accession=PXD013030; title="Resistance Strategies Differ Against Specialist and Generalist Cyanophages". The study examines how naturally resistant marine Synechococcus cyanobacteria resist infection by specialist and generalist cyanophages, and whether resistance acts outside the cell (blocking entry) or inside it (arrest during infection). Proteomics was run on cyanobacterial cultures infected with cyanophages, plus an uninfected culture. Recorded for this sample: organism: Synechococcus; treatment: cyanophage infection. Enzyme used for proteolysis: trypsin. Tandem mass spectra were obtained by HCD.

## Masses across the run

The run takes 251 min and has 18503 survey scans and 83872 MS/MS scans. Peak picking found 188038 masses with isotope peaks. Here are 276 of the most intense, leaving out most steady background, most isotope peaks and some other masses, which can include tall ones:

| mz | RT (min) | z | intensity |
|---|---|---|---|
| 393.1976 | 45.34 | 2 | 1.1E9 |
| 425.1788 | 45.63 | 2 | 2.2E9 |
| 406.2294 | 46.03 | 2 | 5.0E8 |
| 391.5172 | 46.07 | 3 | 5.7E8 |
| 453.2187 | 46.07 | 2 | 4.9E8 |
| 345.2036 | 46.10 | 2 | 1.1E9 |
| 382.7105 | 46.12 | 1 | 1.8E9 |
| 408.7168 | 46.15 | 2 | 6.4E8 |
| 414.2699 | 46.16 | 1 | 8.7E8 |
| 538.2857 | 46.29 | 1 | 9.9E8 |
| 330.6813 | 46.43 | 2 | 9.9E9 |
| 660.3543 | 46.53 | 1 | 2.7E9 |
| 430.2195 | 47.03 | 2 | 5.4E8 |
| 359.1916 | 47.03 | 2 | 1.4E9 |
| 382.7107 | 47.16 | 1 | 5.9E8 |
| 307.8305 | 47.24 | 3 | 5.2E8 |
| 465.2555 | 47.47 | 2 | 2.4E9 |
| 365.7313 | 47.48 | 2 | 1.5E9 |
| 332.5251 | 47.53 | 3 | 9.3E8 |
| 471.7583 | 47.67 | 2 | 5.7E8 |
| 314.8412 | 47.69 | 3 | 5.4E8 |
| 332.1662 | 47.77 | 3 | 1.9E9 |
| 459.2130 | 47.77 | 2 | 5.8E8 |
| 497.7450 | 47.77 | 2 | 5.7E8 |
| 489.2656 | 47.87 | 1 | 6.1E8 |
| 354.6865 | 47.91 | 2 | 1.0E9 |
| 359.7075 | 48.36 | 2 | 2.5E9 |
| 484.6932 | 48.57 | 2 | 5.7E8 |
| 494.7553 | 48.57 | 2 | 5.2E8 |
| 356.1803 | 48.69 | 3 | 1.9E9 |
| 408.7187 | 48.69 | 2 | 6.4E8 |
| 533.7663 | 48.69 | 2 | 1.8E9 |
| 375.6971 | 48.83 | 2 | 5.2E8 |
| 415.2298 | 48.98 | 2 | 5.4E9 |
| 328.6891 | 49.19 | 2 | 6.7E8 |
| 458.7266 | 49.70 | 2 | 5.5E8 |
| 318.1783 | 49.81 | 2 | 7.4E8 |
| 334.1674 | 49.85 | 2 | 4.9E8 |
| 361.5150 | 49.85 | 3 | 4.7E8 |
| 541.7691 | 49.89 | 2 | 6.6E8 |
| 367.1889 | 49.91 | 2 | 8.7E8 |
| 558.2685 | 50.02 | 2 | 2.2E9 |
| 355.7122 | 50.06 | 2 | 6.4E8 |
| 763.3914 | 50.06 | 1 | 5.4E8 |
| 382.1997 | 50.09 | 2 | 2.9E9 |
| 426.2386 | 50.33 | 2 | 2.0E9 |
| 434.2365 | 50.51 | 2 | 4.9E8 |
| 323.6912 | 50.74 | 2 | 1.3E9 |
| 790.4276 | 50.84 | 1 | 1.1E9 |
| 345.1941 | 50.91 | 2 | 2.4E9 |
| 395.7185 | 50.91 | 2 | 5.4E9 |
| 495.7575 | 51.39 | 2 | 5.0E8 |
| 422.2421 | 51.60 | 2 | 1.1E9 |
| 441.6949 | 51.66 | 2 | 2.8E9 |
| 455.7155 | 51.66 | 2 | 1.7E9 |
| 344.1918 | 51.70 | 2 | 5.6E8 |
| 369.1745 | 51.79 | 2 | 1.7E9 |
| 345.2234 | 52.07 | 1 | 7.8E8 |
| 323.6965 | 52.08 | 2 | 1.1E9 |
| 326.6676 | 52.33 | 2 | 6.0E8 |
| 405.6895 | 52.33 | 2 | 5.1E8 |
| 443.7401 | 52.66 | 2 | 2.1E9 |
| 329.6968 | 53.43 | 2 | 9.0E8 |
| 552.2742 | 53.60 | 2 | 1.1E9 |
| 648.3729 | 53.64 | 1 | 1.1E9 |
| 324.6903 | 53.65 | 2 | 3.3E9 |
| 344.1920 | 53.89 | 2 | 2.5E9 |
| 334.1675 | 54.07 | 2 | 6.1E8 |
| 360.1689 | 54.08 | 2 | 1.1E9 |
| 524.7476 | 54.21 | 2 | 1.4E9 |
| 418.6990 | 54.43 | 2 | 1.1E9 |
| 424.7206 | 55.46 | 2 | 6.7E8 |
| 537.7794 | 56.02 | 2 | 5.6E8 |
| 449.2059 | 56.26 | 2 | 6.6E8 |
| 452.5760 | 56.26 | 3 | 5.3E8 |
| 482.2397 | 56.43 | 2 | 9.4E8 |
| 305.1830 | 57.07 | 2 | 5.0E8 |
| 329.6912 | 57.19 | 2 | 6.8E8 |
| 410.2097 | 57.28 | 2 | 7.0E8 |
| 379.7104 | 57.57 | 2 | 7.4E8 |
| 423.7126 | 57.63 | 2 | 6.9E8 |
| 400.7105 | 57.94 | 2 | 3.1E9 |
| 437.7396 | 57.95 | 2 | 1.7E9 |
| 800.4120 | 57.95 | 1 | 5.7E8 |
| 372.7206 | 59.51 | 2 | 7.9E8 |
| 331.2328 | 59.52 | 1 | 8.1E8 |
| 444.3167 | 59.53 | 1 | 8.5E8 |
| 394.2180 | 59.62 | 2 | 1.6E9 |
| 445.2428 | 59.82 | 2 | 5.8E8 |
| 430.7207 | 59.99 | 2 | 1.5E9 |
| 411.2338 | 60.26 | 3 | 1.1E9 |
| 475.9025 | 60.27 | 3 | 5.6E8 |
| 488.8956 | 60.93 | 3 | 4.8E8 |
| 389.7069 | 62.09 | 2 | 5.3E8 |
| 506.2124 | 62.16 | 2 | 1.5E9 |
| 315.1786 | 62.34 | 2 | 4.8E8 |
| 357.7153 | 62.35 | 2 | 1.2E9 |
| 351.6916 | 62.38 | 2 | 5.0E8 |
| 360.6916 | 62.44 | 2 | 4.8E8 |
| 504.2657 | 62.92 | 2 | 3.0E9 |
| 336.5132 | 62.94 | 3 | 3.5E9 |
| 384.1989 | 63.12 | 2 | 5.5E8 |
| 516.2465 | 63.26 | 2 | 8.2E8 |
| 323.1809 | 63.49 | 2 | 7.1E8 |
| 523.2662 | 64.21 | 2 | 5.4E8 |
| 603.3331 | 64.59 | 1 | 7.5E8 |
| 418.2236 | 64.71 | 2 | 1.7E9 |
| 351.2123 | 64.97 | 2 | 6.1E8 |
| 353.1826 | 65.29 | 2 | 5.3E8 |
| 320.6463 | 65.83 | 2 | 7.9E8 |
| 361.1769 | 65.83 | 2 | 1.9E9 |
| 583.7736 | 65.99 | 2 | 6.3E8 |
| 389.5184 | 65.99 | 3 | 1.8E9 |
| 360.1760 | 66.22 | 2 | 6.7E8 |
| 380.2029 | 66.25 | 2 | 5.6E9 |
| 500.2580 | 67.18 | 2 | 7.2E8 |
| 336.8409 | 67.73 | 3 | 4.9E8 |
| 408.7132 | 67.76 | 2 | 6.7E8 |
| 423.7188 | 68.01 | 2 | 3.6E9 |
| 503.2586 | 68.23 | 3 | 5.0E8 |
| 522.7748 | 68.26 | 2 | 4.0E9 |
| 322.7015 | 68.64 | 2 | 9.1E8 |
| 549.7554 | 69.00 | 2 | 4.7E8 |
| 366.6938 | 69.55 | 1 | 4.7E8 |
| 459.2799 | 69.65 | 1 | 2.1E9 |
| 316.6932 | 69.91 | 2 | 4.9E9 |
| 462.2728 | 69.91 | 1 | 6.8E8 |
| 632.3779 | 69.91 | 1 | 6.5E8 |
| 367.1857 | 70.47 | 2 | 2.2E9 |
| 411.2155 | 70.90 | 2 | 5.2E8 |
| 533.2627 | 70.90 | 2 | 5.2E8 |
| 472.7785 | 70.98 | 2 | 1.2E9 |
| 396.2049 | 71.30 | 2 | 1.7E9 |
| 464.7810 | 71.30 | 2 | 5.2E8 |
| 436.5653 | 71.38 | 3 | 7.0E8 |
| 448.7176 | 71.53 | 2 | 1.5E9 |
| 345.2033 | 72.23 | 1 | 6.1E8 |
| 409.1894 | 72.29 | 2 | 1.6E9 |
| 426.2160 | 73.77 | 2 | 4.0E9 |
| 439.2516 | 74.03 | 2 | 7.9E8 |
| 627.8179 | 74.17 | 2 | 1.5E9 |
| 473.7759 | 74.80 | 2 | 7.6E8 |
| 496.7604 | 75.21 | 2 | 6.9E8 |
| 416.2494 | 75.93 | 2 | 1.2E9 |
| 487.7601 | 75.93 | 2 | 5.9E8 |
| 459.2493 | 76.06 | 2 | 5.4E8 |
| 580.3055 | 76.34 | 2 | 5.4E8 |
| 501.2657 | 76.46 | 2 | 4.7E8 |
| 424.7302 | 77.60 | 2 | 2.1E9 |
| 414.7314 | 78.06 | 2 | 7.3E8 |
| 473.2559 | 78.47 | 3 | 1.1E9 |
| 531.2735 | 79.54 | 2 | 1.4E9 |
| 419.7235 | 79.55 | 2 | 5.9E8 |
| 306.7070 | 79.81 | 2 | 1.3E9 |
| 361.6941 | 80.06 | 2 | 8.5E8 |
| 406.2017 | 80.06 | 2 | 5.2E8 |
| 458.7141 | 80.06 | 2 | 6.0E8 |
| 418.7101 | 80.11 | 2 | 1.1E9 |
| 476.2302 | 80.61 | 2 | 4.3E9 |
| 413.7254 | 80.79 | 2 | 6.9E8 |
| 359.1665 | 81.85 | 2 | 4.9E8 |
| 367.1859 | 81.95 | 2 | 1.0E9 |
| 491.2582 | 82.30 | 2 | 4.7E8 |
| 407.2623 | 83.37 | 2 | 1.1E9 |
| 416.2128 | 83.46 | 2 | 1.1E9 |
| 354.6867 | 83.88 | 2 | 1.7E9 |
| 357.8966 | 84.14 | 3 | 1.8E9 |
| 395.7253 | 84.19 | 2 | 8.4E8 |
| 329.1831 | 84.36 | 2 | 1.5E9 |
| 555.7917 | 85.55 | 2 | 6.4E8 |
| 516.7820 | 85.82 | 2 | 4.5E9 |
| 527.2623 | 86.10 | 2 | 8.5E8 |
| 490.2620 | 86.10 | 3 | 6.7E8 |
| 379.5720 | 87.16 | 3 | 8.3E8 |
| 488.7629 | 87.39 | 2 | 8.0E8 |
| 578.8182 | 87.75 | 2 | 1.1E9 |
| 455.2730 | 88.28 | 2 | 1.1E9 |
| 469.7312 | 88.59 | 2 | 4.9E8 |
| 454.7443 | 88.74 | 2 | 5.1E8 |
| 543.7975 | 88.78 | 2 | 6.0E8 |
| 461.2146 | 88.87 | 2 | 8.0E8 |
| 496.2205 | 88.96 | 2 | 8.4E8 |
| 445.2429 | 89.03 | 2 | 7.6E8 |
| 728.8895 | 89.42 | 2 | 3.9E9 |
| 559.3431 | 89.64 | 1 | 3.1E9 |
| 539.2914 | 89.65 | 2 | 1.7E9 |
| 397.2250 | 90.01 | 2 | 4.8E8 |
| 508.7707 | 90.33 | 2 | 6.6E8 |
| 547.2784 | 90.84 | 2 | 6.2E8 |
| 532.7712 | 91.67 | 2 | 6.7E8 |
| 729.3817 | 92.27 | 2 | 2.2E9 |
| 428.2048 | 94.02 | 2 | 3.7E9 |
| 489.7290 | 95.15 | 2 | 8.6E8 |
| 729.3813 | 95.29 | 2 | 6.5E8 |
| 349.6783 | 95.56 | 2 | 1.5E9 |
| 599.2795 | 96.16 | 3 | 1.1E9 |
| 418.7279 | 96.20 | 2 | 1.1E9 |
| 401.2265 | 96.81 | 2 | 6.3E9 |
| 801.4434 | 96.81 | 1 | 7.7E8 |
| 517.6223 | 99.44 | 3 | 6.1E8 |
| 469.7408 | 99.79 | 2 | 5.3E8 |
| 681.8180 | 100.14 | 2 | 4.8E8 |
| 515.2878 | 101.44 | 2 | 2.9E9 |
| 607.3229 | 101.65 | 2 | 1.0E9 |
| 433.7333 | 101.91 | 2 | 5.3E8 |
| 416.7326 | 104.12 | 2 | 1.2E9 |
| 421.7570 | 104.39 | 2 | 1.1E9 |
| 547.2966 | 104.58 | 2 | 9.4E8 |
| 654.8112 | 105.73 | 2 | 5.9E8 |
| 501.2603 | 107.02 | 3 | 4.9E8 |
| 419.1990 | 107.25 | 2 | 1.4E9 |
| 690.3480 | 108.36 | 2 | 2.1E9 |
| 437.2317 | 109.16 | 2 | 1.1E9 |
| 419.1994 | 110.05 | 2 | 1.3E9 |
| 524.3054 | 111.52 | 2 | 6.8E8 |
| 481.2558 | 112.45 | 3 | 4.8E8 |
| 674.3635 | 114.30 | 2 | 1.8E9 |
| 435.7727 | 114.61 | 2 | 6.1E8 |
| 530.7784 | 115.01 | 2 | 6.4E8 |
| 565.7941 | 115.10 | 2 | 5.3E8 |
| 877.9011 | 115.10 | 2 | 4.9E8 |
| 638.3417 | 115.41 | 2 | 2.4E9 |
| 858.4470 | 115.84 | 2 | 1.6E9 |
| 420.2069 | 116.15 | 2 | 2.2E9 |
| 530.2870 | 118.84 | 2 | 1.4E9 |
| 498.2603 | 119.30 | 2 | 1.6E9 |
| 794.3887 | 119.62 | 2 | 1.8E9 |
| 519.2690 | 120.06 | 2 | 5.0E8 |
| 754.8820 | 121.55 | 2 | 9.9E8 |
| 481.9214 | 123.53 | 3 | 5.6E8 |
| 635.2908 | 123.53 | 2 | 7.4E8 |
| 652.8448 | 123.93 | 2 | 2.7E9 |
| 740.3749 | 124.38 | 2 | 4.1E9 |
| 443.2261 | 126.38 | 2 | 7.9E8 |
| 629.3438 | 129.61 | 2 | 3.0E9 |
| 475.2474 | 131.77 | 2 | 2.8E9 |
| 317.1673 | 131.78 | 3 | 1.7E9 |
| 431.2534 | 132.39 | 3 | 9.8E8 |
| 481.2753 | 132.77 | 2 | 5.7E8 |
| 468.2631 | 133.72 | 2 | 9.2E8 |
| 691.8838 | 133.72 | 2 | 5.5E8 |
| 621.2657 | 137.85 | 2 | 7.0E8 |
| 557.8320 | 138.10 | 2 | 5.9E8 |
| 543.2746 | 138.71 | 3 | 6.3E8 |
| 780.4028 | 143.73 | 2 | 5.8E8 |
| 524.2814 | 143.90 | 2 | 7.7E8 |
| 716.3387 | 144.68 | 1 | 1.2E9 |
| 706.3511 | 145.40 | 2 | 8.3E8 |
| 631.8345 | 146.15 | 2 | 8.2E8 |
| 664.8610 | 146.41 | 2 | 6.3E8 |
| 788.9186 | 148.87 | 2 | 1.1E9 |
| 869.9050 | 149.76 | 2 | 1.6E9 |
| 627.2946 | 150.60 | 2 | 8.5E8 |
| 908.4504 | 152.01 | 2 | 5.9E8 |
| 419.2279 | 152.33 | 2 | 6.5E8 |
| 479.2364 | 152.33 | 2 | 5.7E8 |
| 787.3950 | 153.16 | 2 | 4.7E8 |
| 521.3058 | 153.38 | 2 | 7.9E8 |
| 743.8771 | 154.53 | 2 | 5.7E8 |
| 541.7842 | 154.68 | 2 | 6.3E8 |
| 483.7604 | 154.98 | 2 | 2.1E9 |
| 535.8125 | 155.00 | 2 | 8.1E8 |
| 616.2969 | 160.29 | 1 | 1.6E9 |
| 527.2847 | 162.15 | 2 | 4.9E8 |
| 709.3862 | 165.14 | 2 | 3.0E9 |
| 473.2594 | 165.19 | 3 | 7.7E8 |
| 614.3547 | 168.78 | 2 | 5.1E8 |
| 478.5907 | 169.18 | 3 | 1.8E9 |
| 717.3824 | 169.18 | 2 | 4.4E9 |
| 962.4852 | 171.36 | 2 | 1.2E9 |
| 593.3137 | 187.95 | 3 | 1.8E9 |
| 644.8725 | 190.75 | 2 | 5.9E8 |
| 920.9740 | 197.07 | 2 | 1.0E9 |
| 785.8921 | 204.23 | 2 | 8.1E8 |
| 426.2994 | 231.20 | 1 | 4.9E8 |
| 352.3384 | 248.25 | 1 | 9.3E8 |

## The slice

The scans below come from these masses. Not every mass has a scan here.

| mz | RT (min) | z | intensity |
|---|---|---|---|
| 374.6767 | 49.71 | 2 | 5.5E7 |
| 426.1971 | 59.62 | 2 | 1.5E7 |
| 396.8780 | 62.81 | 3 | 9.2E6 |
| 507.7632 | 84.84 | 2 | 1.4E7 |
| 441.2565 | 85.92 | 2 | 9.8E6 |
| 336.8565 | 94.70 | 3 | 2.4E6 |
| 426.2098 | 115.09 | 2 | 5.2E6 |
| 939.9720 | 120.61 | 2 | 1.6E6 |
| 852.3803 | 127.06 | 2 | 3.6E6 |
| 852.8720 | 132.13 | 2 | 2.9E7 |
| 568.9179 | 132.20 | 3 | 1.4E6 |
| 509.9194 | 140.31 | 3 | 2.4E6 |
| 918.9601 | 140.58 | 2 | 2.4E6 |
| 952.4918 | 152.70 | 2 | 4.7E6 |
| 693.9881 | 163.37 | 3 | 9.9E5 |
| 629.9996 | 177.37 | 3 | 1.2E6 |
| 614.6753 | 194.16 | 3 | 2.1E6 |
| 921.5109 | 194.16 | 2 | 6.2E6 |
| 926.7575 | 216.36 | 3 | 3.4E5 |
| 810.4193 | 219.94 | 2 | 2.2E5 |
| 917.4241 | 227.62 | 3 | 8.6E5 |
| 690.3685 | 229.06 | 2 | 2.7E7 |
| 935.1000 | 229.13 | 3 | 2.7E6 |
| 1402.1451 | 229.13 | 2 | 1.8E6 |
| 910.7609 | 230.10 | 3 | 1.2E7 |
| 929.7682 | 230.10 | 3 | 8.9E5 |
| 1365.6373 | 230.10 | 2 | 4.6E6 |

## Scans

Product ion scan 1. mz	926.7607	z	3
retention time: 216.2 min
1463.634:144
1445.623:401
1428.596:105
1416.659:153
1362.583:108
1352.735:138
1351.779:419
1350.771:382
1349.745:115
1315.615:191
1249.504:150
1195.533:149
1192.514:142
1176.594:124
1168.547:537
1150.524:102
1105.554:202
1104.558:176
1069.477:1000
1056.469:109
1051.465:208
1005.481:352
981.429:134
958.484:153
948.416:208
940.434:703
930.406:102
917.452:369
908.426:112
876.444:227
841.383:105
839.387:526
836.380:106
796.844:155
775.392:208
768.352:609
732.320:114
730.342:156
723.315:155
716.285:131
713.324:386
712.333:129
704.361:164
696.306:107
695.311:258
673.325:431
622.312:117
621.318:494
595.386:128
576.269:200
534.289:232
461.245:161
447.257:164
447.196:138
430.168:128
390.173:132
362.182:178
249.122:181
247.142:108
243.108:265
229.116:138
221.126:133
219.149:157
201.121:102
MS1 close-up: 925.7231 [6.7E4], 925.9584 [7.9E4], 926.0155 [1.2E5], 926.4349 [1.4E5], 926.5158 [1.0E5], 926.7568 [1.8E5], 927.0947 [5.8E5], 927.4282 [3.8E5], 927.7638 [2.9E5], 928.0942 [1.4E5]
Peaks accounted for:
ion	m/z
int. VE-CO	201.121
int. FV-CO	219.149
int. TF-CO	221.126
int. VE	229.116
b3	243.108
int. FV	247.142
int. TF	249.122
a4	362.182
b4	390.173
b5-NH3	430.168
b5	447.196
y5	447.257
y6	534.289
y12-NH3(2+)	576.269
y7	621.318
b8-H2O	712.333
b8-NH3	713.324
b8	730.342
y8	768.352
y9-CH4SO	775.392
y9	839.387
y10-CH4SO	876.444
b9-H2O	930.406
y10	940.434
b9	948.416
y11-CH4SO	1005.481
y11-H2O	1051.465
y11	1069.477
y12-H2O	1150.524
y12	1168.547
b12	1249.504
y13	1315.615
b13	1362.583
y14	1416.659
b14-H2O	1445.623
b14	1463.634
Sequence: AGNFGPSVW(diox)DEGLTFVETAM(ox)SSGGSVK (confidence 90%)

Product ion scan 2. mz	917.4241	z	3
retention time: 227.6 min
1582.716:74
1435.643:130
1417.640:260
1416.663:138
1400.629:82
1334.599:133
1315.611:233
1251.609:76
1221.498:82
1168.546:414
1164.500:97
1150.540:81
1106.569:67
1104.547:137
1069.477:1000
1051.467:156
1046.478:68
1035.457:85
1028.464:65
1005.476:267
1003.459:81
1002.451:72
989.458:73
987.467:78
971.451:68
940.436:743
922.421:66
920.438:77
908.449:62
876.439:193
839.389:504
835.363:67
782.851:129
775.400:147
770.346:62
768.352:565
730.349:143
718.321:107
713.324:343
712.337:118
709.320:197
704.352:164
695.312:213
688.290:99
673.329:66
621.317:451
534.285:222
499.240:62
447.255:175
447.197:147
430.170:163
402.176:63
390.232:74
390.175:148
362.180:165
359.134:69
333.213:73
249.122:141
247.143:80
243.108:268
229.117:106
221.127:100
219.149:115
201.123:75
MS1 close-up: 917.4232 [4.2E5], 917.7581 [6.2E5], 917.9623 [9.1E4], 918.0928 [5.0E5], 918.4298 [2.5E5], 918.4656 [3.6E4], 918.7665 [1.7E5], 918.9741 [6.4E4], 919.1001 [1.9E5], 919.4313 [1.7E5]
Relative to scan 1, this peptide measures about 28.01 Da lighter. Recurring here: scan 1's y7, y8, y9, y10, y11, y12, y13 and y14. Shifted by that mass: scan 1's b13 to 1334.599, b14 to 1435.643.
Peaks accounted for:
ion	m/z
int. VE-CO	201.123
int. FV-CO	219.149
int. TF-CO	221.127
int. VE	229.117
b3	243.108
int. FV	247.143
int. TF	249.122
y3	333.213
a4	362.180
b4	390.175
y4	390.232
b5-NH3	430.170
b5	447.197
y5	447.255
y6	534.285
y7	621.317
y8-CH4SO	704.352
b8-H2O	712.337
b8-NH3	713.324
b8	730.349
y8	768.352
y9	839.389
y10-CH4SO	876.439
y10-H2O	922.421
y10	940.436
y19-NH3(2+)	1002.451
y11-CH4SO	1005.476
b10	1035.457
y11-H2O	1051.467
y11	1069.477
y12-CH4SO	1104.547
y12-H2O	1150.540
b11	1164.500
y12	1168.546
y13-CH4SO	1251.609
y13	1315.611
b13	1334.599
y14	1416.663
b14-H2O	1417.640
b14	1435.643
b15	1582.716
Sequence: AGNFGPSVW(kyn)DEGLTFVETAM(ox)SSGGSVK (confidence 90%)

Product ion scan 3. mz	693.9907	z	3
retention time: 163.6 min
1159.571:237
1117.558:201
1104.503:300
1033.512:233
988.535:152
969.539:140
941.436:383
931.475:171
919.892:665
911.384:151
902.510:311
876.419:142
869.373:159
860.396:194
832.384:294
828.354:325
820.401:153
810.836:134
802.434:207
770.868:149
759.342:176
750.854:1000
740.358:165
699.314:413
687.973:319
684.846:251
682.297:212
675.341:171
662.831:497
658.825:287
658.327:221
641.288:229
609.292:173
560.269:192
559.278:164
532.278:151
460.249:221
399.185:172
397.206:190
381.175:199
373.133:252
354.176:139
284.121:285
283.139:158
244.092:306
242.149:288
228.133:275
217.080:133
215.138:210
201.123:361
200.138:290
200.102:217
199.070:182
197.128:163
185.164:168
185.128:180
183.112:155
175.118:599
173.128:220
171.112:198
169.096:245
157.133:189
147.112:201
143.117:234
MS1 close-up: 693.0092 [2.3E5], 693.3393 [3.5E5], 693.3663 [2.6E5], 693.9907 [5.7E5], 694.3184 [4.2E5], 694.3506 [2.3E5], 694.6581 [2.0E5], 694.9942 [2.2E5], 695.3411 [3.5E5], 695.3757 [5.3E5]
Peaks accounted for:
ion	m/z
y1	175.118
b2-H2O	199.070
b2	217.080
int. PAD	284.121
int. PADL	397.206
b4-H2O	399.185
int. PADLY	560.269
y10(2+)	609.292
y6-NH3	682.297
y6	699.314
y13(2+)	750.854
y7	828.354
y14(2+)	832.384
y8	941.436
y9	1104.503
Sequence: ESLSYPADLYLEGSDQHR (confidence 99%)

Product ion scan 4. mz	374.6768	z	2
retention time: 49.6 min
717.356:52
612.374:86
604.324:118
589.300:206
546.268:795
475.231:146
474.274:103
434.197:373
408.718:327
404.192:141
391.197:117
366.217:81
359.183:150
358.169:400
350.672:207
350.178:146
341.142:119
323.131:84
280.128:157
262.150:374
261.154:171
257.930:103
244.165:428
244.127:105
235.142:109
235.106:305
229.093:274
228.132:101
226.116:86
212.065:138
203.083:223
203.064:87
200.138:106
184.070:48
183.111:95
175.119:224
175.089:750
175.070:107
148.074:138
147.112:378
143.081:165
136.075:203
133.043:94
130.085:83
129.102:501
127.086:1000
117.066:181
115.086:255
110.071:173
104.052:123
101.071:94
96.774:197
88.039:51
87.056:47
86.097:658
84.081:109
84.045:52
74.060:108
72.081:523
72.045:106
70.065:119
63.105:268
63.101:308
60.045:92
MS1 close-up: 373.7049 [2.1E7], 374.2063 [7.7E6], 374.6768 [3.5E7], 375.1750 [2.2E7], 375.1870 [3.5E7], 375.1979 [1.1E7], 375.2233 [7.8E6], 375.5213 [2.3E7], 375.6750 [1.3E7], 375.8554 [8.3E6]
Peaks accounted for:
ion	m/z
immonium P	70.065
immonium K-NH3	84.081
immonium M	104.052
y1-H2O	129.102
y1-NH3	130.085
immonium C(cam)	133.043
y1	147.112
a2	175.089
b2	203.083
y2	244.165
y3	404.192
y4	475.231
y5	546.268
Sequence: AMAAC(cam)PK (confidence 99%)

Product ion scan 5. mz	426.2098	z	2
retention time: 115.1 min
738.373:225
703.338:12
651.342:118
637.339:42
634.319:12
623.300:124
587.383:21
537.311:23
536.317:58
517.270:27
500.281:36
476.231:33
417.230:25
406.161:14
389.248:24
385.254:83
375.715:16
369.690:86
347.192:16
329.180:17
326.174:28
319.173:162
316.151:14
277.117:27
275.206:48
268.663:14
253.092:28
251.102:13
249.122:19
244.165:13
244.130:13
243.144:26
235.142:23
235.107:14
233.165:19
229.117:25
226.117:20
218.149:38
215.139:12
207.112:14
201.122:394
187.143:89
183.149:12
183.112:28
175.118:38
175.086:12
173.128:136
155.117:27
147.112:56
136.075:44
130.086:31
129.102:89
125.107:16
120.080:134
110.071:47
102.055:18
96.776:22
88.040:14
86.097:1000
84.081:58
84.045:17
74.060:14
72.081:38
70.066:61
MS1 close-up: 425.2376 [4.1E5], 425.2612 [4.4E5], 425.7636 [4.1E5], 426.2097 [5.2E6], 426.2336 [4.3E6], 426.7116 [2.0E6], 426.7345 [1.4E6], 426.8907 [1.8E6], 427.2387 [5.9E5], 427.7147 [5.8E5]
Peaks accounted for:
ion	m/z
immonium E-H2O	84.045
immonium K-NH3	84.081
immonium L/I	86.097
a1	88.040
immonium E	102.055
immonium F	120.080
y1-H2O	129.102
y1-NH3	130.086
y1	147.112
a2	201.122
y2	218.149
b2	229.117
int. FE-CO	249.122
int. FE	277.117
y3-H2O	329.180
y3	347.192
int. FEE	406.161
y4	476.231
y5	623.300
Sequence: DLFEEAK (confidence 98%)

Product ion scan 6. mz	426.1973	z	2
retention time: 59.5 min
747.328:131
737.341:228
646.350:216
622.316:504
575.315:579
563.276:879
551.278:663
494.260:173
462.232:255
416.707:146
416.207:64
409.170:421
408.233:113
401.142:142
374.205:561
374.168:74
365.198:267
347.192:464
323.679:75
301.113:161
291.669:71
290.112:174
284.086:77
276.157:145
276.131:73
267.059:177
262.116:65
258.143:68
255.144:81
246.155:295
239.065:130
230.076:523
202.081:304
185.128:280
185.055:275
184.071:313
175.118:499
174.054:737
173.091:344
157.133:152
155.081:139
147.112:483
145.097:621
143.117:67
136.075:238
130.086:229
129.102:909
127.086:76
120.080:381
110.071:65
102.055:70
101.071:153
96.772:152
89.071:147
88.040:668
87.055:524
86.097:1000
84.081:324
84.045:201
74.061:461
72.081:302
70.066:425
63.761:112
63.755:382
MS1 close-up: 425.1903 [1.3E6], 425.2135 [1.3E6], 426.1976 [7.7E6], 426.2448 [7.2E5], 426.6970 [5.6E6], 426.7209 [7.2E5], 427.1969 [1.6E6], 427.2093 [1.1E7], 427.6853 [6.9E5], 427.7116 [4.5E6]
Peaks accounted for:
ion	m/z
immonium E-H2O	84.045
immonium K-NH3	84.081
a1	87.055
immonium D	88.040
immonium E	102.055
immonium F	120.080
y1-H2O	129.102
y1-NH3	130.086
y1	147.112
a2	202.081
b2	230.076
y2-H2O	258.143
int. AGF	276.131
y2	276.157
b3-NH3	284.086
b3	301.113
y3	347.192
y4	494.260
y5	551.278
y6	622.316
y7	737.341
Sequence: NDAGFAEK (confidence 99%)

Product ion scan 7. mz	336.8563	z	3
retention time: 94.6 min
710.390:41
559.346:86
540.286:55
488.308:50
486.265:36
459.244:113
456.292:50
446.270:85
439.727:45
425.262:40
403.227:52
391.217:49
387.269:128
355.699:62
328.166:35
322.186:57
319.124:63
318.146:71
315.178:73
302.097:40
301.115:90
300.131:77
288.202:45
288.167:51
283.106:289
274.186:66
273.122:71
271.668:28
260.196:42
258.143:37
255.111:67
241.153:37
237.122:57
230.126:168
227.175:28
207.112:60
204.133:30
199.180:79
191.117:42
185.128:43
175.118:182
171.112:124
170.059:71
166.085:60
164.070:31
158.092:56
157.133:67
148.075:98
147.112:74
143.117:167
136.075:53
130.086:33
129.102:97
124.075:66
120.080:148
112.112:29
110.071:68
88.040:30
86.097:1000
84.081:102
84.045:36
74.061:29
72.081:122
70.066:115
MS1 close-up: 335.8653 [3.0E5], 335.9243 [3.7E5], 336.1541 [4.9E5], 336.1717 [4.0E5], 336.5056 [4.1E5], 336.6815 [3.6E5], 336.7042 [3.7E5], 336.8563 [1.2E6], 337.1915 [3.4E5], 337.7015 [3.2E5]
Peaks accounted for:
ion	m/z
immonium L/I	86.097
immonium D	88.040
immonium H	110.071
y1-NH3	158.092
y1	175.118
y2	288.202
y6(2+)	355.699
y7(2+)	391.217
y3	425.262
y8-NH3(2+)	439.727
y4	540.286
y6	710.390
Sequence: LNAGLDHLR (confidence 99%)

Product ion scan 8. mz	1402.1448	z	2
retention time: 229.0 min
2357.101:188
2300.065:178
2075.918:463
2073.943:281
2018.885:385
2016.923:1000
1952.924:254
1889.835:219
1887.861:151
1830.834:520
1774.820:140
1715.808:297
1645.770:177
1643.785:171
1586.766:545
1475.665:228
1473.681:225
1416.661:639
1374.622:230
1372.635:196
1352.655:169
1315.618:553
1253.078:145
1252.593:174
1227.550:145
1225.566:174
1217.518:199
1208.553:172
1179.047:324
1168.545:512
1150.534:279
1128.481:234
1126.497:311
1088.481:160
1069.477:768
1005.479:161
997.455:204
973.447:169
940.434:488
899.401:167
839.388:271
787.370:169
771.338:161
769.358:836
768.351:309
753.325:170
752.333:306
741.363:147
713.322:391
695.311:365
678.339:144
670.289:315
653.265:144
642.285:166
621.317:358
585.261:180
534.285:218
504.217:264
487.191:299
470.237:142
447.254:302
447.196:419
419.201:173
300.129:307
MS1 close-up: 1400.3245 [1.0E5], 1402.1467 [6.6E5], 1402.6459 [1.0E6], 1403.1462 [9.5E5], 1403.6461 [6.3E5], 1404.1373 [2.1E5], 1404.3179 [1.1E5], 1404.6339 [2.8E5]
Peaks accounted for:
ion	m/z
b3	300.129
a4	419.201
b4	447.196
y5	447.254
int. PSVW	470.237
b5-NH3	487.191
b5	504.217
y6	534.285
int. PSVWD	585.261
y7	621.317
b7-H2O	670.289
y8	768.351
b8-H2O	769.358
b8	787.370
y9	839.388
y10	940.434
b9	973.447
y11-CH4SO	1005.479
y11	1069.477
b10	1088.481
y22(2+)	1150.534
y12	1168.545
y23(2+)	1179.047
b11	1217.518
y13	1315.618
y14-CH4SO	1352.655
y14	1416.661
y16	1586.766
y17	1715.808
y18	1830.834
y19-CH4SO	1952.924
y19	2016.923
y22	2300.065
y23	2357.101
Sequence: (cam)-AGNFGPSVWDEGLTFVETAM(ox)SSGGSVK (confidence 35%) or other (confidence 65%)

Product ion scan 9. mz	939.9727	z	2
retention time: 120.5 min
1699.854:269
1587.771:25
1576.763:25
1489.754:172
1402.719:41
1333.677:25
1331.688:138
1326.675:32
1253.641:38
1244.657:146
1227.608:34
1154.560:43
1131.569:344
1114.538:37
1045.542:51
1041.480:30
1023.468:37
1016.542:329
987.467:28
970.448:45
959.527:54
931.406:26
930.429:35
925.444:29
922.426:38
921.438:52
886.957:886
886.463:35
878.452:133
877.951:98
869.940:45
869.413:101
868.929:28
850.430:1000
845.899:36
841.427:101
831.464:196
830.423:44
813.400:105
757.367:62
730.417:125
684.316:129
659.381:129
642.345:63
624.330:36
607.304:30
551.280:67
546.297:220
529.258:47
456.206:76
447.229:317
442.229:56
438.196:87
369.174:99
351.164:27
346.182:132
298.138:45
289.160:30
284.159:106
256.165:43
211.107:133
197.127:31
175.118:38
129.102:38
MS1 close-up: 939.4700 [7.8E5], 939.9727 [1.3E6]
Peaks accounted for:
ion	m/z
y1	175.118
y3	289.160
y4	346.182
y5	447.229
y6	546.297
y7	659.381
y8	730.417
y9	831.464
y10	959.527
y11	1016.542
y12-NH3	1114.538
y12	1131.569
y13	1244.657
y14	1331.688
y15	1402.719
y16	1489.754
Sequence: (ac)-M(ox)LSSASLDGQTALVTGGGR (confidence 90%)

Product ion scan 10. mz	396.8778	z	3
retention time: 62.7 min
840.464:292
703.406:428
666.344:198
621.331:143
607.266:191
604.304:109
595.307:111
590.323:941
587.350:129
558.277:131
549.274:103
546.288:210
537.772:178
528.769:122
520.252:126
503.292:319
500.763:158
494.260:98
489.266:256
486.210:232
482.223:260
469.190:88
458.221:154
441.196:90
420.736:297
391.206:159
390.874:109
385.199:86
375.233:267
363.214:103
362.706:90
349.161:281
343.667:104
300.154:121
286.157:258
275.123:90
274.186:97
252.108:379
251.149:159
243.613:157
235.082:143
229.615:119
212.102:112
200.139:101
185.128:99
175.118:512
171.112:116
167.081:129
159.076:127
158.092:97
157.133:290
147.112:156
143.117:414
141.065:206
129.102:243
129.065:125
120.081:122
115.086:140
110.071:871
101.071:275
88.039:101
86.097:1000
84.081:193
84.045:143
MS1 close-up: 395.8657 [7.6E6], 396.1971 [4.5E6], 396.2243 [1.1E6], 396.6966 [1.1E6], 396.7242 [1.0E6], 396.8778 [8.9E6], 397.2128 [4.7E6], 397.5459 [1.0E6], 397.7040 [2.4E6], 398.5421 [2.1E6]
Peaks accounted for:
ion	m/z
immonium Q-NH3	84.045
immonium L/I	86.097
immonium Q	101.071
immonium H	110.071
y1-NH3	158.092
y1	175.118
b2	212.102
b4(2+)	243.613
int. HL	251.149
int. NH	252.108
y2	274.186
int. HH	275.123
b5(2+)	300.154
b6(2+)	343.667
b3	349.161
y3	375.233
precursor-H2O(3+)	390.874
precursor-NH3(3+)	391.206
y7(2+)	420.736
b8(2+)	458.221
b4-NH3	469.190
y8(2+)	489.266
y4	503.292
y9-NH3(2+)	537.772
y9(2+)	546.288
y5	590.323
y6	703.406
y7	840.464
Sequence: PNHHLSQTVR (confidence 99%)

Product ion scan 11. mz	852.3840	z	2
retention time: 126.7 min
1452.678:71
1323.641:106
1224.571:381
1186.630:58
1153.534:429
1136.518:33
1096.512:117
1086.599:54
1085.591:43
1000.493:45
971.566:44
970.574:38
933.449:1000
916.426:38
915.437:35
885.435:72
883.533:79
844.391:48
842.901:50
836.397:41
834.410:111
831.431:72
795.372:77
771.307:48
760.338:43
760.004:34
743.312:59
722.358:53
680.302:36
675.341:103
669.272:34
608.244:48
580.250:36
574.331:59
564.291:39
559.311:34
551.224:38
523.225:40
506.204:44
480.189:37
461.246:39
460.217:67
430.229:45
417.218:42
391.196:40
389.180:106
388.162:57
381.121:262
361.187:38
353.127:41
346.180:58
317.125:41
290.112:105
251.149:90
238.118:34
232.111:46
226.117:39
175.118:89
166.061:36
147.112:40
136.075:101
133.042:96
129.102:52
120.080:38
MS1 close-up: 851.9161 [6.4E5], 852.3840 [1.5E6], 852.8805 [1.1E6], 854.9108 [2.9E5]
Peaks accounted for:
ion	m/z
immonium F	120.080
immonium C(cam)	133.042
immonium Y	136.075
y1	175.118
int. GC(cam)V	317.125
y3	346.180
a3	353.127
b3	381.121
int. GC(cam)VA	388.162
int. AGYP	389.180
int. VAGY	391.196
y4	417.218
b4	480.189
b5	551.224
y5	564.291
a6	580.250
b6	608.244
y7	722.358
a7	743.312
b7	771.307
y8	836.397
y9-H2O	915.437
y9-NH3	916.426
y9	933.449
y10	1096.512
y11	1153.534
y12	1224.571
y13	1323.641
Sequence: YGC(cam)VAGYPNGTFAGNR (confidence 99%)

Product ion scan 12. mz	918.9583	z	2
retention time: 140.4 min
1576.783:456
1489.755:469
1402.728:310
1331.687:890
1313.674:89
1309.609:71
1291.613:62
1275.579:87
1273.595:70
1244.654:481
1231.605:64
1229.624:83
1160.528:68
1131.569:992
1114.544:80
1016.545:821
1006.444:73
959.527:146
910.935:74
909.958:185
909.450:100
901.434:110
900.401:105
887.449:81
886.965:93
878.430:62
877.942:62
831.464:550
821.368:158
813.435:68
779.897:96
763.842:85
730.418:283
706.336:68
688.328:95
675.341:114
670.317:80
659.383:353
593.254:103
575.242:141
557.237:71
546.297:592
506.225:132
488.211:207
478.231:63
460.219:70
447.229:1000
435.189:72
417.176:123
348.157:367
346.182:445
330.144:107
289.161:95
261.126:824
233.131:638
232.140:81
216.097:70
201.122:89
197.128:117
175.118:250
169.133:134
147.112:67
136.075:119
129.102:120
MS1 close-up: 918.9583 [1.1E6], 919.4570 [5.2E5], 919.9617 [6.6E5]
Relative to scan 9, this peptide measures about 42.03 Da lighter. Shared peaks include that scan's y9, y10, y11, y12, y13, y14, y15 and y16.
Peaks accounted for:
ion	m/z
y1	175.118
b2-CH4SO	197.128
int. LS	201.122
int. TGG	216.097
y2	232.140
a2	233.131
b2	261.126
y3	289.161
b3-H2O	330.144
y4	346.182
b3	348.157
b4-H2O	417.176
b4	435.189
y5	447.229
a5	478.231
b5-H2O	488.211
b5	506.225
y6	546.297
b6-H2O	575.242
b6	593.254
y7	659.383
b7-H2O	688.328
b7	706.336
y8	730.418
y17-H2O(2+)	779.897
b8	821.368
y9	831.464
precursor-H2O(2+)	909.958
y10	959.527
b10	1006.444
y11	1016.545
y12-NH3	1114.544
y12	1131.569
b12-H2O	1160.528
y13	1244.654
b13-H2O	1273.595
b13	1291.613
y14-H2O	1313.674
y14	1331.687
y15	1402.728
y16	1489.755
y17	1576.783
Sequence: M(ox)LSSASLDGQTALVTGGGR (confidence 99%)

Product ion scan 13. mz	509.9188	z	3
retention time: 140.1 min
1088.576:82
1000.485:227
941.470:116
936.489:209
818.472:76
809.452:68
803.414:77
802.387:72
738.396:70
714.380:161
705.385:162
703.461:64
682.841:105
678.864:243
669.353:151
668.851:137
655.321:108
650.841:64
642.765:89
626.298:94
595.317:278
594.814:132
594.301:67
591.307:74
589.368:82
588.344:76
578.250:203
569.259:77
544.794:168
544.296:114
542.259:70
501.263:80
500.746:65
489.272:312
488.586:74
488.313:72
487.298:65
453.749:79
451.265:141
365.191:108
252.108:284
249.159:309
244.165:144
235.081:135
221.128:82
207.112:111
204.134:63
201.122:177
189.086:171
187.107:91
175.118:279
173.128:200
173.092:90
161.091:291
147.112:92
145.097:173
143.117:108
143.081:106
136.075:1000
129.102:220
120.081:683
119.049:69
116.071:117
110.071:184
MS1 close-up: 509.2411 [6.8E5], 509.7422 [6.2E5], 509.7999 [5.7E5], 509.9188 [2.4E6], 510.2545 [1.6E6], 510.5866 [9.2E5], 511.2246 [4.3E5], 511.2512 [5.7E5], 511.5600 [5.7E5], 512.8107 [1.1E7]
Peaks accounted for:
ion	m/z
immonium H	110.071
immonium F	120.081
immonium Y	136.075
y1	175.118
a2	249.159
int. LNH	365.191
y3	451.265
precursor-CH4SO(3+)	488.586
y8(2+)	500.746
y10-CH4SO(2+)	594.301
y10(2+)	626.298
y11-CH4SO(2+)	650.841
y5	655.321
y11(2+)	682.841
y6-CH4SO	738.396
y6	802.387
y8-CH4SO	936.489
y8	1000.485
Sequence: YLNHPTFGM(ox)LYR (confidence 99%)

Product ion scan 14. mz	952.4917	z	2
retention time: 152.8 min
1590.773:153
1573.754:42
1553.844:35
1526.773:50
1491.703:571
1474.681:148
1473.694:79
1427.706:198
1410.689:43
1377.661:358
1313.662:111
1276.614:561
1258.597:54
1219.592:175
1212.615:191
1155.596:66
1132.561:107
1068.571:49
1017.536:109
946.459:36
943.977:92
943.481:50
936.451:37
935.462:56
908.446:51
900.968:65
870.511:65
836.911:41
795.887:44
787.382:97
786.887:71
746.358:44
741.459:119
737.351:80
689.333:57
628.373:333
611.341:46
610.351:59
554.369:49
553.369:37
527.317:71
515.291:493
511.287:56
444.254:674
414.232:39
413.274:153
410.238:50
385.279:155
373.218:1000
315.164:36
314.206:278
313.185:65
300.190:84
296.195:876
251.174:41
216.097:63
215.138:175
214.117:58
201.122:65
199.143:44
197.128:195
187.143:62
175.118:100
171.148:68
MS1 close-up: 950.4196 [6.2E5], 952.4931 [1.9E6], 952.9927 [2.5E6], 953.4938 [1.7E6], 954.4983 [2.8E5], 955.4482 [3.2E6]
Peaks accounted for:
ion	m/z
int. VV-CO	171.148
y1	175.118
a2	187.143
b2-H2O	197.128
int. VV	199.143
int. TV	201.122
int. VN	214.117
b2	215.138
int. NT	216.097
b3-H2O	296.195
int. TVV	300.190
int. VVN	313.185
b3	314.206
int. VNT	315.164
y3	373.218
a4	385.279
b4	413.274
int. TVVN	414.232
y4	444.254
y5	515.291
b5	527.317
b6-H2O	610.351
b6-NH3	611.341
y13(2+)	689.333
y14-H2O(2+)	737.351
y7	741.459
y14(2+)	746.358
y15-H2O(2+)	786.887
y15-NH3(2+)	787.382
y15(2+)	795.887
y16-NH3(2+)	836.911
precursor-H2O(2+)	943.481
precursor-NH3(2+)	943.977
y9	1017.536
y10	1132.561
y11-CH4SO	1155.596
y12-CH4SO	1212.615
y11	1219.592
b12-H2O	1258.597
b12	1276.614
y13-CH4SO	1313.662
y13	1377.661
y14-CH4SO	1427.706
y14-H2O	1473.694
y14-NH3	1474.681
y14	1491.703
y15-CH4SO	1526.773
y15-NH3	1573.754
y15	1590.773
Sequence: LTVVNTGSDM(ox)ELLAAPTR (confidence 99%)

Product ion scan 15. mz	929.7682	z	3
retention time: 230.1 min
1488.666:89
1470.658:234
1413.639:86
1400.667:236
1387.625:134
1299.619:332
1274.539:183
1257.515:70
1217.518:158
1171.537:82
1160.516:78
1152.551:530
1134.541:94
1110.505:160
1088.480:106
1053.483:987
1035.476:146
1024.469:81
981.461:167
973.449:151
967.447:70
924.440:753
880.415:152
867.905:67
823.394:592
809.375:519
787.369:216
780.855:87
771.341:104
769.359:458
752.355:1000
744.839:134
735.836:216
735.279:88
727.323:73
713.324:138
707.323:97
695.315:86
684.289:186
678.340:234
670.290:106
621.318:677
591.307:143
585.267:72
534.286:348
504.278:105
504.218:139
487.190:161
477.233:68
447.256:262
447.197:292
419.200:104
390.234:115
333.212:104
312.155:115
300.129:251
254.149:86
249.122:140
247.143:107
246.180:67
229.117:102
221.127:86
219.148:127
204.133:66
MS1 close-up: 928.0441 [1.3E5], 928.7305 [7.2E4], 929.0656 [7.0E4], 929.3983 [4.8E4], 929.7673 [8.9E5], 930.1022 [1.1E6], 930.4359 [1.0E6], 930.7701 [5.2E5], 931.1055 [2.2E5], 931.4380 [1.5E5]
Compared with scan 1, the neutral mass is about 9.02 Da heavier. Recurring here: that scan's y5, y6 and y7.
Peaks accounted for:
ion	m/z
int. FV-CO	219.148
int. TF-CO	221.127
int. VE	229.117
y2	246.180
int. FV	247.143
int. TF	249.122
b3	300.129
y3	333.212
y4	390.234
a4	419.200
b4	447.197
y5	447.256
int. TFVE	477.233
b5-NH3	487.190
b5	504.218
y6	534.286
int. PSVWD	585.267
y7	621.318
b7-H2O	670.290
y8	752.355
b8-H2O	769.359
b8	787.369
y9	823.394
y10	924.440
b9	973.449
y11-H2O	1035.476
y11	1053.483
b10	1088.480
y12-H2O	1134.541
y12	1152.551
b11	1217.518
b12-NH3	1257.515
b12	1274.539
y13	1299.619
b13	1387.625
y14	1400.667
b14-H2O	1470.658
b14	1488.666
Sequence: (cam)-AGNFGPSVWDEGLTFVETAMSSGGSVK (confidence 50%) or other (confidence 50%)

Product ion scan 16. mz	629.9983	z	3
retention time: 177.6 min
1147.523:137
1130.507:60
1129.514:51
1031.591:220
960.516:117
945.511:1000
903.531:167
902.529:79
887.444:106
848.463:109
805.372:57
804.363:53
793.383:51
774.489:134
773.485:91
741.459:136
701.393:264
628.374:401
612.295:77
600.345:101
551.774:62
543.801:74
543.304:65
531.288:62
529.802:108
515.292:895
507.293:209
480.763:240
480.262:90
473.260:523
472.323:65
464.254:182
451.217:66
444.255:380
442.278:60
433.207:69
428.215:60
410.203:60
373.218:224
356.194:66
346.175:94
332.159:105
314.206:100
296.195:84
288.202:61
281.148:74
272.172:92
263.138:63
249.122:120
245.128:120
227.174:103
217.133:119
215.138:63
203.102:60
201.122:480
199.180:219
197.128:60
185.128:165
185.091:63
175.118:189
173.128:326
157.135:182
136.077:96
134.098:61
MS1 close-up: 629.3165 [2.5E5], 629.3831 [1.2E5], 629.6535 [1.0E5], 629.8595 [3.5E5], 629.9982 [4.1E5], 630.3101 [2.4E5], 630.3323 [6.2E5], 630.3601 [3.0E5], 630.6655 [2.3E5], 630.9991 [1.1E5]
Against scan 14, this peptide measures about 16.00 Da lighter. Recurring here: that scan's b2, b3, y1, y3, y4, y5 and y7.
Peaks accounted for:
ion	m/z
y1	175.118
b2-H2O	197.128
b2	215.138
b3-H2O	296.195
b3	314.206
y3-NH3	356.194
y3	373.218
y4	444.255
y5	515.292
y7	741.459
b9	887.444
b11-H2O	1129.514
b11-NH3	1130.507
b11	1147.523
Sequence: LTVVNTGSDMELLAAPTR (confidence 99%)

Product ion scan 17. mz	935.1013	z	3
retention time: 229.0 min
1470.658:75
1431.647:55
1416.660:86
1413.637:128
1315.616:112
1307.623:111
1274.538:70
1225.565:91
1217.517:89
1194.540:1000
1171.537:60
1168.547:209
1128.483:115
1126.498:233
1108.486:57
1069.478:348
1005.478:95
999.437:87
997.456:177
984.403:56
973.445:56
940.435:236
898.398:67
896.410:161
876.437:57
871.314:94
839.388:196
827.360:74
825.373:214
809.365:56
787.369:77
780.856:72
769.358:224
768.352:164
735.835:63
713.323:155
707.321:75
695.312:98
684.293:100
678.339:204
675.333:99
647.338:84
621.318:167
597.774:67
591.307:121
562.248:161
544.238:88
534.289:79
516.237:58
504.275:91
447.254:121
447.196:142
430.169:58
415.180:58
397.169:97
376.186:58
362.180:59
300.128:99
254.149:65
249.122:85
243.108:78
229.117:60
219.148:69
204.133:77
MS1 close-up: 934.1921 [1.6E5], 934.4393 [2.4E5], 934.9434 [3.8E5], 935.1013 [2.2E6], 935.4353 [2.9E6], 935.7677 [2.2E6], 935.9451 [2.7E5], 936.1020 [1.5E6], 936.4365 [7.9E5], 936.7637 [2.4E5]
Peaks accounted for: nothing assigned
Sequence: no reliable match

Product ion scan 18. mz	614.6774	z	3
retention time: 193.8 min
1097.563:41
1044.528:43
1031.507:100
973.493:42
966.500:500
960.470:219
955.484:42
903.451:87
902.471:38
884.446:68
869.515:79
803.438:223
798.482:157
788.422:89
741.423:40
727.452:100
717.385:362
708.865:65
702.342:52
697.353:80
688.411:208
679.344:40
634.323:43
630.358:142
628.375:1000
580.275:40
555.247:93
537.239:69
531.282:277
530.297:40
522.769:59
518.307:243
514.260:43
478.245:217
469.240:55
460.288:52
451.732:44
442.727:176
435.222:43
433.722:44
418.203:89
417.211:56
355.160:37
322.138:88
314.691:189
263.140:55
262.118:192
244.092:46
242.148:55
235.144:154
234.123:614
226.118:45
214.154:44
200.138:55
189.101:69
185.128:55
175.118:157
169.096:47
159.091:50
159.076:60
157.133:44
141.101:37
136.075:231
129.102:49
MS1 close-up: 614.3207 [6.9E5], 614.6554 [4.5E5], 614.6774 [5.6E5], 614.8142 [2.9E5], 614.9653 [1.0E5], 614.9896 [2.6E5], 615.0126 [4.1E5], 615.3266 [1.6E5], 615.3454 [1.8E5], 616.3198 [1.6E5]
Peaks accounted for:
ion	m/z
y1	175.118
a2	214.154
b2	242.148
y6(2+)	314.691
y4	460.288
b4-NH3	469.240
y6	628.375
b6	702.342
y7	727.452
y8	798.482
y9	869.515
b8-H2O	884.446
b9-H2O	955.484
b9	973.493
b10	1044.528
b11-H2O	1097.563
Sequence: QIFPDTLSAAAVPAITAR (confidence 99%)
Apparently also in the isolation window: YVSYALLAGDASVLQDR (3+, m/z 614.32): b2 263.140, y3 418.203, y4 531.282, y5 630.358, b6 697.353, y6 717.385, y7 788.422, y8 903.451, y9 960.470, y10 1031.507

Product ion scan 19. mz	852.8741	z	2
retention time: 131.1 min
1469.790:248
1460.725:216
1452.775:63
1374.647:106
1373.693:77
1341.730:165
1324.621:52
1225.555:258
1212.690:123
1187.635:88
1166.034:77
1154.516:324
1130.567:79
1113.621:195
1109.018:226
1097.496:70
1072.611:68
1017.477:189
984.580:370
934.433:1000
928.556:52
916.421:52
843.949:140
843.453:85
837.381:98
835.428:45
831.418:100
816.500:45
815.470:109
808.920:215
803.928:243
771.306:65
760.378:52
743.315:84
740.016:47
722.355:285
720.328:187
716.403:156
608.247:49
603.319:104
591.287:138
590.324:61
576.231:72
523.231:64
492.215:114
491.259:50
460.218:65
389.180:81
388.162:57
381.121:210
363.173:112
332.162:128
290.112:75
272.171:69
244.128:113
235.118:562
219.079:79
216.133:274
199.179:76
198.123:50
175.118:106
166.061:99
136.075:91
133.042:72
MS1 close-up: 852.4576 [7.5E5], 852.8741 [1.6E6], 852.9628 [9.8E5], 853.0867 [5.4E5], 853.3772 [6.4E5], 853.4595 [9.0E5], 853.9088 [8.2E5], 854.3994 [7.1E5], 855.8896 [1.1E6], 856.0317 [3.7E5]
Against scan 11, the neutral mass is about 0.98 Da heavier. The peaks in common include that scan's b3, b6, b7, y1 and y7. Shifted by that mass: scan 11's y8 to 837.381, y9 to 934.433, y10 to 1097.496, y11 to 1154.516, y12 to 1225.555.
Peaks accounted for:
ion	m/z
immonium C(cam)	133.042
immonium Y	136.075
y1	175.118
b3	381.121
int. GC(cam)VA	388.162
int. AGYP	389.180
b6	608.247
y7	722.355
a7	743.315
b7	771.306
y8	837.381
y9-H2O	916.421
y9	934.433
y10	1097.496
y11	1154.516
y12	1225.555
y13	1324.621
Sequence: YGC(cam)VAGYPN(deam)GTFAGNR (confidence 99%)

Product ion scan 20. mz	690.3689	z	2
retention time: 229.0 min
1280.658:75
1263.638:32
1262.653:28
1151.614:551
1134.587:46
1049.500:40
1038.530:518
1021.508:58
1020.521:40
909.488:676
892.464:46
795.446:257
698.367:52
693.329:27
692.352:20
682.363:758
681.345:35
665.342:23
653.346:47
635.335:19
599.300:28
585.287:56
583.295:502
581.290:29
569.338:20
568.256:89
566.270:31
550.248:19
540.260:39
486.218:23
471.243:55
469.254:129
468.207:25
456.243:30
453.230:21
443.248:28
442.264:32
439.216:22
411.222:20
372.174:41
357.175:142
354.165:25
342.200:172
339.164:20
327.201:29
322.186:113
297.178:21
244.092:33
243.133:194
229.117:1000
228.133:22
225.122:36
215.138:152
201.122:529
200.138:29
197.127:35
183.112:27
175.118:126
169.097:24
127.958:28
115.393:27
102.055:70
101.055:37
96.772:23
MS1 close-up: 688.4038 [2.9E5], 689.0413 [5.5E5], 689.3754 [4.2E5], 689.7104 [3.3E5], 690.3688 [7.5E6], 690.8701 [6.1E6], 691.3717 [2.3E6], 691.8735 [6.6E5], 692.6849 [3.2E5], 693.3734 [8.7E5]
Peaks accounted for:
ion	m/z
immonium E	102.055
y1	175.118
int. NL-CO	200.138
a2	201.122
int. EL-CO	215.138
int. EL-H2O	225.122
int. NL	228.133
b2	229.117
int. EL	243.133
int. EN	244.092
y2	322.186
int. NLV	327.201
int. LEN-H2O	339.164
b3	342.200
int. ELE-H2O	354.165
int. LEN	357.175
int. ELE	372.174
a4	443.248
b4-H2O	453.230
int. ENLV	456.243
y3	469.254
b4	471.243
int. ELEN	486.218
y4-NH3	566.270
b5-NH3	568.256
y4	583.295
b5	585.287
y5-NH3	665.342
b6-NH3	681.345
y5	682.363
b6	698.367
y6	795.446
y7-NH3	892.464
y7	909.488
y8-H2O	1020.521
y8-NH3	1021.508
y8	1038.530
y9-NH3	1134.587
y9	1151.614
y10-H2O	1262.653
y10-NH3	1263.638
y10	1280.658
Sequence: VELENLVNFFR (confidence 99%)

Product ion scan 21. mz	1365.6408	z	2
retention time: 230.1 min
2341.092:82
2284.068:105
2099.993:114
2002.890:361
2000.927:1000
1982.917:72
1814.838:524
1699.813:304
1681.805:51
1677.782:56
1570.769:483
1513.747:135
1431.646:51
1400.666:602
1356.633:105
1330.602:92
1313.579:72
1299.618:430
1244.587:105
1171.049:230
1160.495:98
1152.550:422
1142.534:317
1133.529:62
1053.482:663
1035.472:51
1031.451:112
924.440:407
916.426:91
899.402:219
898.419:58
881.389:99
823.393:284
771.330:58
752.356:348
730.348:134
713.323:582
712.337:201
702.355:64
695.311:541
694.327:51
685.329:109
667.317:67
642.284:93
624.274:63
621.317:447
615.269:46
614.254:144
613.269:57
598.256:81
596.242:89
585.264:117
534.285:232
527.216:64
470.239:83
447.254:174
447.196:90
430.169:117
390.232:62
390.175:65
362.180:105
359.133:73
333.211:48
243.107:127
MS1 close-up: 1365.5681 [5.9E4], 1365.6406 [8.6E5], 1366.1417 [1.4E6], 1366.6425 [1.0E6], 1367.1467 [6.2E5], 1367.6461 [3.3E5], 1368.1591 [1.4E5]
Relative to scan 2, this peptide measures about 19.98 Da lighter. Shared peaks include scan 2's b4, b5, b8, y3, y4, y5, y6 and y7.
Peaks accounted for:
ion	m/z
b3	243.107
y3	333.211
a4	362.180
b4	390.175
y4	390.232
b5-NH3	430.169
b5	447.196
y5	447.254
int. PSVW	470.239
y6	534.285
int. PSVWD	585.264
b7-H2O	613.269
b7-NH3	614.254
y7	621.317
a8	702.355
b8-H2O	712.337
b8-NH3	713.323
b8	730.348
y8	752.356
y9	823.393
b9-H2O	898.419
b9-NH3	899.402
b9	916.426
y10	924.440
b10	1031.451
y11-H2O	1035.472
y11	1053.482
y22-H2O(2+)	1133.529
y22(2+)	1142.534
y12	1152.550
b11	1160.495
y23(2+)	1171.049
y24(2+)	1244.587
y13	1299.618
b13-NH3	1313.579
b13	1330.602
precursor-H2O(2+)	1356.633
y14	1400.666
b14	1431.646
y15	1513.747
y16	1570.769
b16	1677.782
y17-H2O	1681.805
y17	1699.813
y18	1814.838
y19-H2O	1982.917
y19	2000.927
y20	2099.993
y22	2284.068
y23	2341.092
Sequence: AGNFGPSVWDEGLTFVETAMSSGGSVK (confidence 99%)

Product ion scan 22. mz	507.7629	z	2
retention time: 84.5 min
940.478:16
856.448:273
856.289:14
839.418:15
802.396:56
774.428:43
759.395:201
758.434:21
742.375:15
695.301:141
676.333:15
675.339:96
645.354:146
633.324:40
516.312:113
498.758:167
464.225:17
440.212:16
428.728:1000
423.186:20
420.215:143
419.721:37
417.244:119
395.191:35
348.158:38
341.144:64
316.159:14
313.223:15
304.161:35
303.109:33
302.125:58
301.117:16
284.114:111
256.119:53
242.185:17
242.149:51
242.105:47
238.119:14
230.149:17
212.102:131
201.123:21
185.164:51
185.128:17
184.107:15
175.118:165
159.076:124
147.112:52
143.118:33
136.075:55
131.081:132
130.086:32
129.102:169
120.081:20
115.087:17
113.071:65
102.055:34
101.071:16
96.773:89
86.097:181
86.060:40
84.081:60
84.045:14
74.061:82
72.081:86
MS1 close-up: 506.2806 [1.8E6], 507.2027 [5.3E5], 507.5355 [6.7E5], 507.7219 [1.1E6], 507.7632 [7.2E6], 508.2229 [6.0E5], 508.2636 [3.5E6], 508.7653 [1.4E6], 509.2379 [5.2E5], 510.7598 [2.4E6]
Peaks accounted for:
ion	m/z
immonium V	72.081
immonium T	74.061
immonium E-H2O	84.045
immonium L/I	86.097
immonium E	102.055
a2	131.081
b2	159.076
y1	175.118
int. PN-CO	184.107
int. PN	212.102
b3-H2O	238.119
y2	304.161
int. PNE	341.144
y3	417.244
y7-H2O(2+)	419.721
y7-NH3(2+)	420.215
y7(2+)	428.728
int. PNEV	440.212
precursor-H2O(2+)	498.758
y4	516.312
y5	645.354
y6-NH3	742.375
y6	759.395
y7-NH3	839.418
y7	856.448
y8-NH3	940.478
Sequence: GTPNEVLER (confidence 99%)

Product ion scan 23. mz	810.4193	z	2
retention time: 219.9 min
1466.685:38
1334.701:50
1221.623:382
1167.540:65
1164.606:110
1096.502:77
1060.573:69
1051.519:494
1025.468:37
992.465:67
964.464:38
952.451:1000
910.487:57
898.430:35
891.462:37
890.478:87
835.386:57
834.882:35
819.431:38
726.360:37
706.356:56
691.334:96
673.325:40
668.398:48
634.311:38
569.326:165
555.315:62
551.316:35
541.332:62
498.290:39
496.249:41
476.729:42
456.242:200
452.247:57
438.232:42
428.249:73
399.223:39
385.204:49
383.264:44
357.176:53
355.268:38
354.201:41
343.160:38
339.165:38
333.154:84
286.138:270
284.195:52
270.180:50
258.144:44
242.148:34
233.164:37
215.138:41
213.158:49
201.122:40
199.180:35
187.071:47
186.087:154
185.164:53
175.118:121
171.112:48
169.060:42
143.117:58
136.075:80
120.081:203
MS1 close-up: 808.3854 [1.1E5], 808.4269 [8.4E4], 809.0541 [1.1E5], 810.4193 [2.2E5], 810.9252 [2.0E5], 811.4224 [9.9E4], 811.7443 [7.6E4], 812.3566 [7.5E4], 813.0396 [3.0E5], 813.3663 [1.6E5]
Peaks accounted for:
ion	m/z
immonium Y	136.075
int. LG-CO	143.117
b2-H2O	169.060
int. LG	171.112
y1	175.118
int. VL-CO	185.164
b2	187.071
int. VL	213.158
a3	258.144
int. VLG	270.180
int. LGI	284.195
b3	286.138
int. VLGI	383.264
int. DVLG	385.204
b4	399.223
a5	428.249
b5-H2O	438.232
b5	456.242
y8(2+)	476.729
y4	496.249
a6	541.332
b6-H2O	551.316
b6	569.326
b7	668.398
y6	726.360
y8	952.451
y9	1051.519
y10	1164.606
y11	1221.623
y12	1334.701
Sequence: ADVLGIVPEMVSYAR (confidence 90%)

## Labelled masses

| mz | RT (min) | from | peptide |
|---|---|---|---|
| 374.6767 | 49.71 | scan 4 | AMAAC(cam)PK |
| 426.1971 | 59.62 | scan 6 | NDAGFAEK |
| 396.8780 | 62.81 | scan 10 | PNHHLSQTVR |
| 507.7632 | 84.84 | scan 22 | GTPNEVLER |
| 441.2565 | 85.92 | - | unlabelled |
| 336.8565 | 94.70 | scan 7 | LNAGLDHLR |
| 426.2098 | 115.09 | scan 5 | DLFEEAK |
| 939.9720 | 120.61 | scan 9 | (ac)-M(ox)LSSASLDGQTALVTGGGR |
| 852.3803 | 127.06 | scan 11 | YGC(cam)VAGYPNGTFAGNR |
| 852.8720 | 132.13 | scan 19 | YGC(cam)VAGYPN(deam)GTFAGNR |
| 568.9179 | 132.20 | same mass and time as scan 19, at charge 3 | YGC(cam)VAGYPN(deam)GTFAGNR |
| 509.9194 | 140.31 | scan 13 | YLNHPTFGM(ox)LYR |
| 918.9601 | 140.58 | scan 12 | M(ox)LSSASLDGQTALVTGGGR |
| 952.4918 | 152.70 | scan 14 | LTVVNTGSDM(ox)ELLAAPTR |
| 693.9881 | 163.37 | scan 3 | ESLSYPADLYLEGSDQHR |
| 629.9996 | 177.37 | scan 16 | LTVVNTGSDMELLAAPTR |
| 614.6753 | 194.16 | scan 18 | QIFPDTLSAAAVPAITAR |
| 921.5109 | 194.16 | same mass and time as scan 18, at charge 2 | QIFPDTLSAAAVPAITAR |
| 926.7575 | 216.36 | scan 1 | AGNFGPSVW(diox)DEGLTFVETAM(ox)SSGGSVK |
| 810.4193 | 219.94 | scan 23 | ADVLGIVPEMVSYAR |
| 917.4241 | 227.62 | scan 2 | AGNFGPSVW(kyn)DEGLTFVETAM(ox)SSGGSVK |
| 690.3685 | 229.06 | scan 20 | VELENLVNFFR |
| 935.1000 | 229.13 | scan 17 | unlabelled |
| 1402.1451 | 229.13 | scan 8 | (cam)-AGNFGPSVWDEGLTFVETAM(ox)SSGGSVK (only a guess) |
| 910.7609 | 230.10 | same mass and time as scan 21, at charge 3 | AGNFGPSVWDEGLTFVETAMSSGGSVK |
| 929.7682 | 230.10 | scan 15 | (cam)-AGNFGPSVWDEGLTFVETAMSSGGSVK (uncertain) |
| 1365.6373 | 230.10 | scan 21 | AGNFGPSVWDEGLTFVETAMSSGGSVK |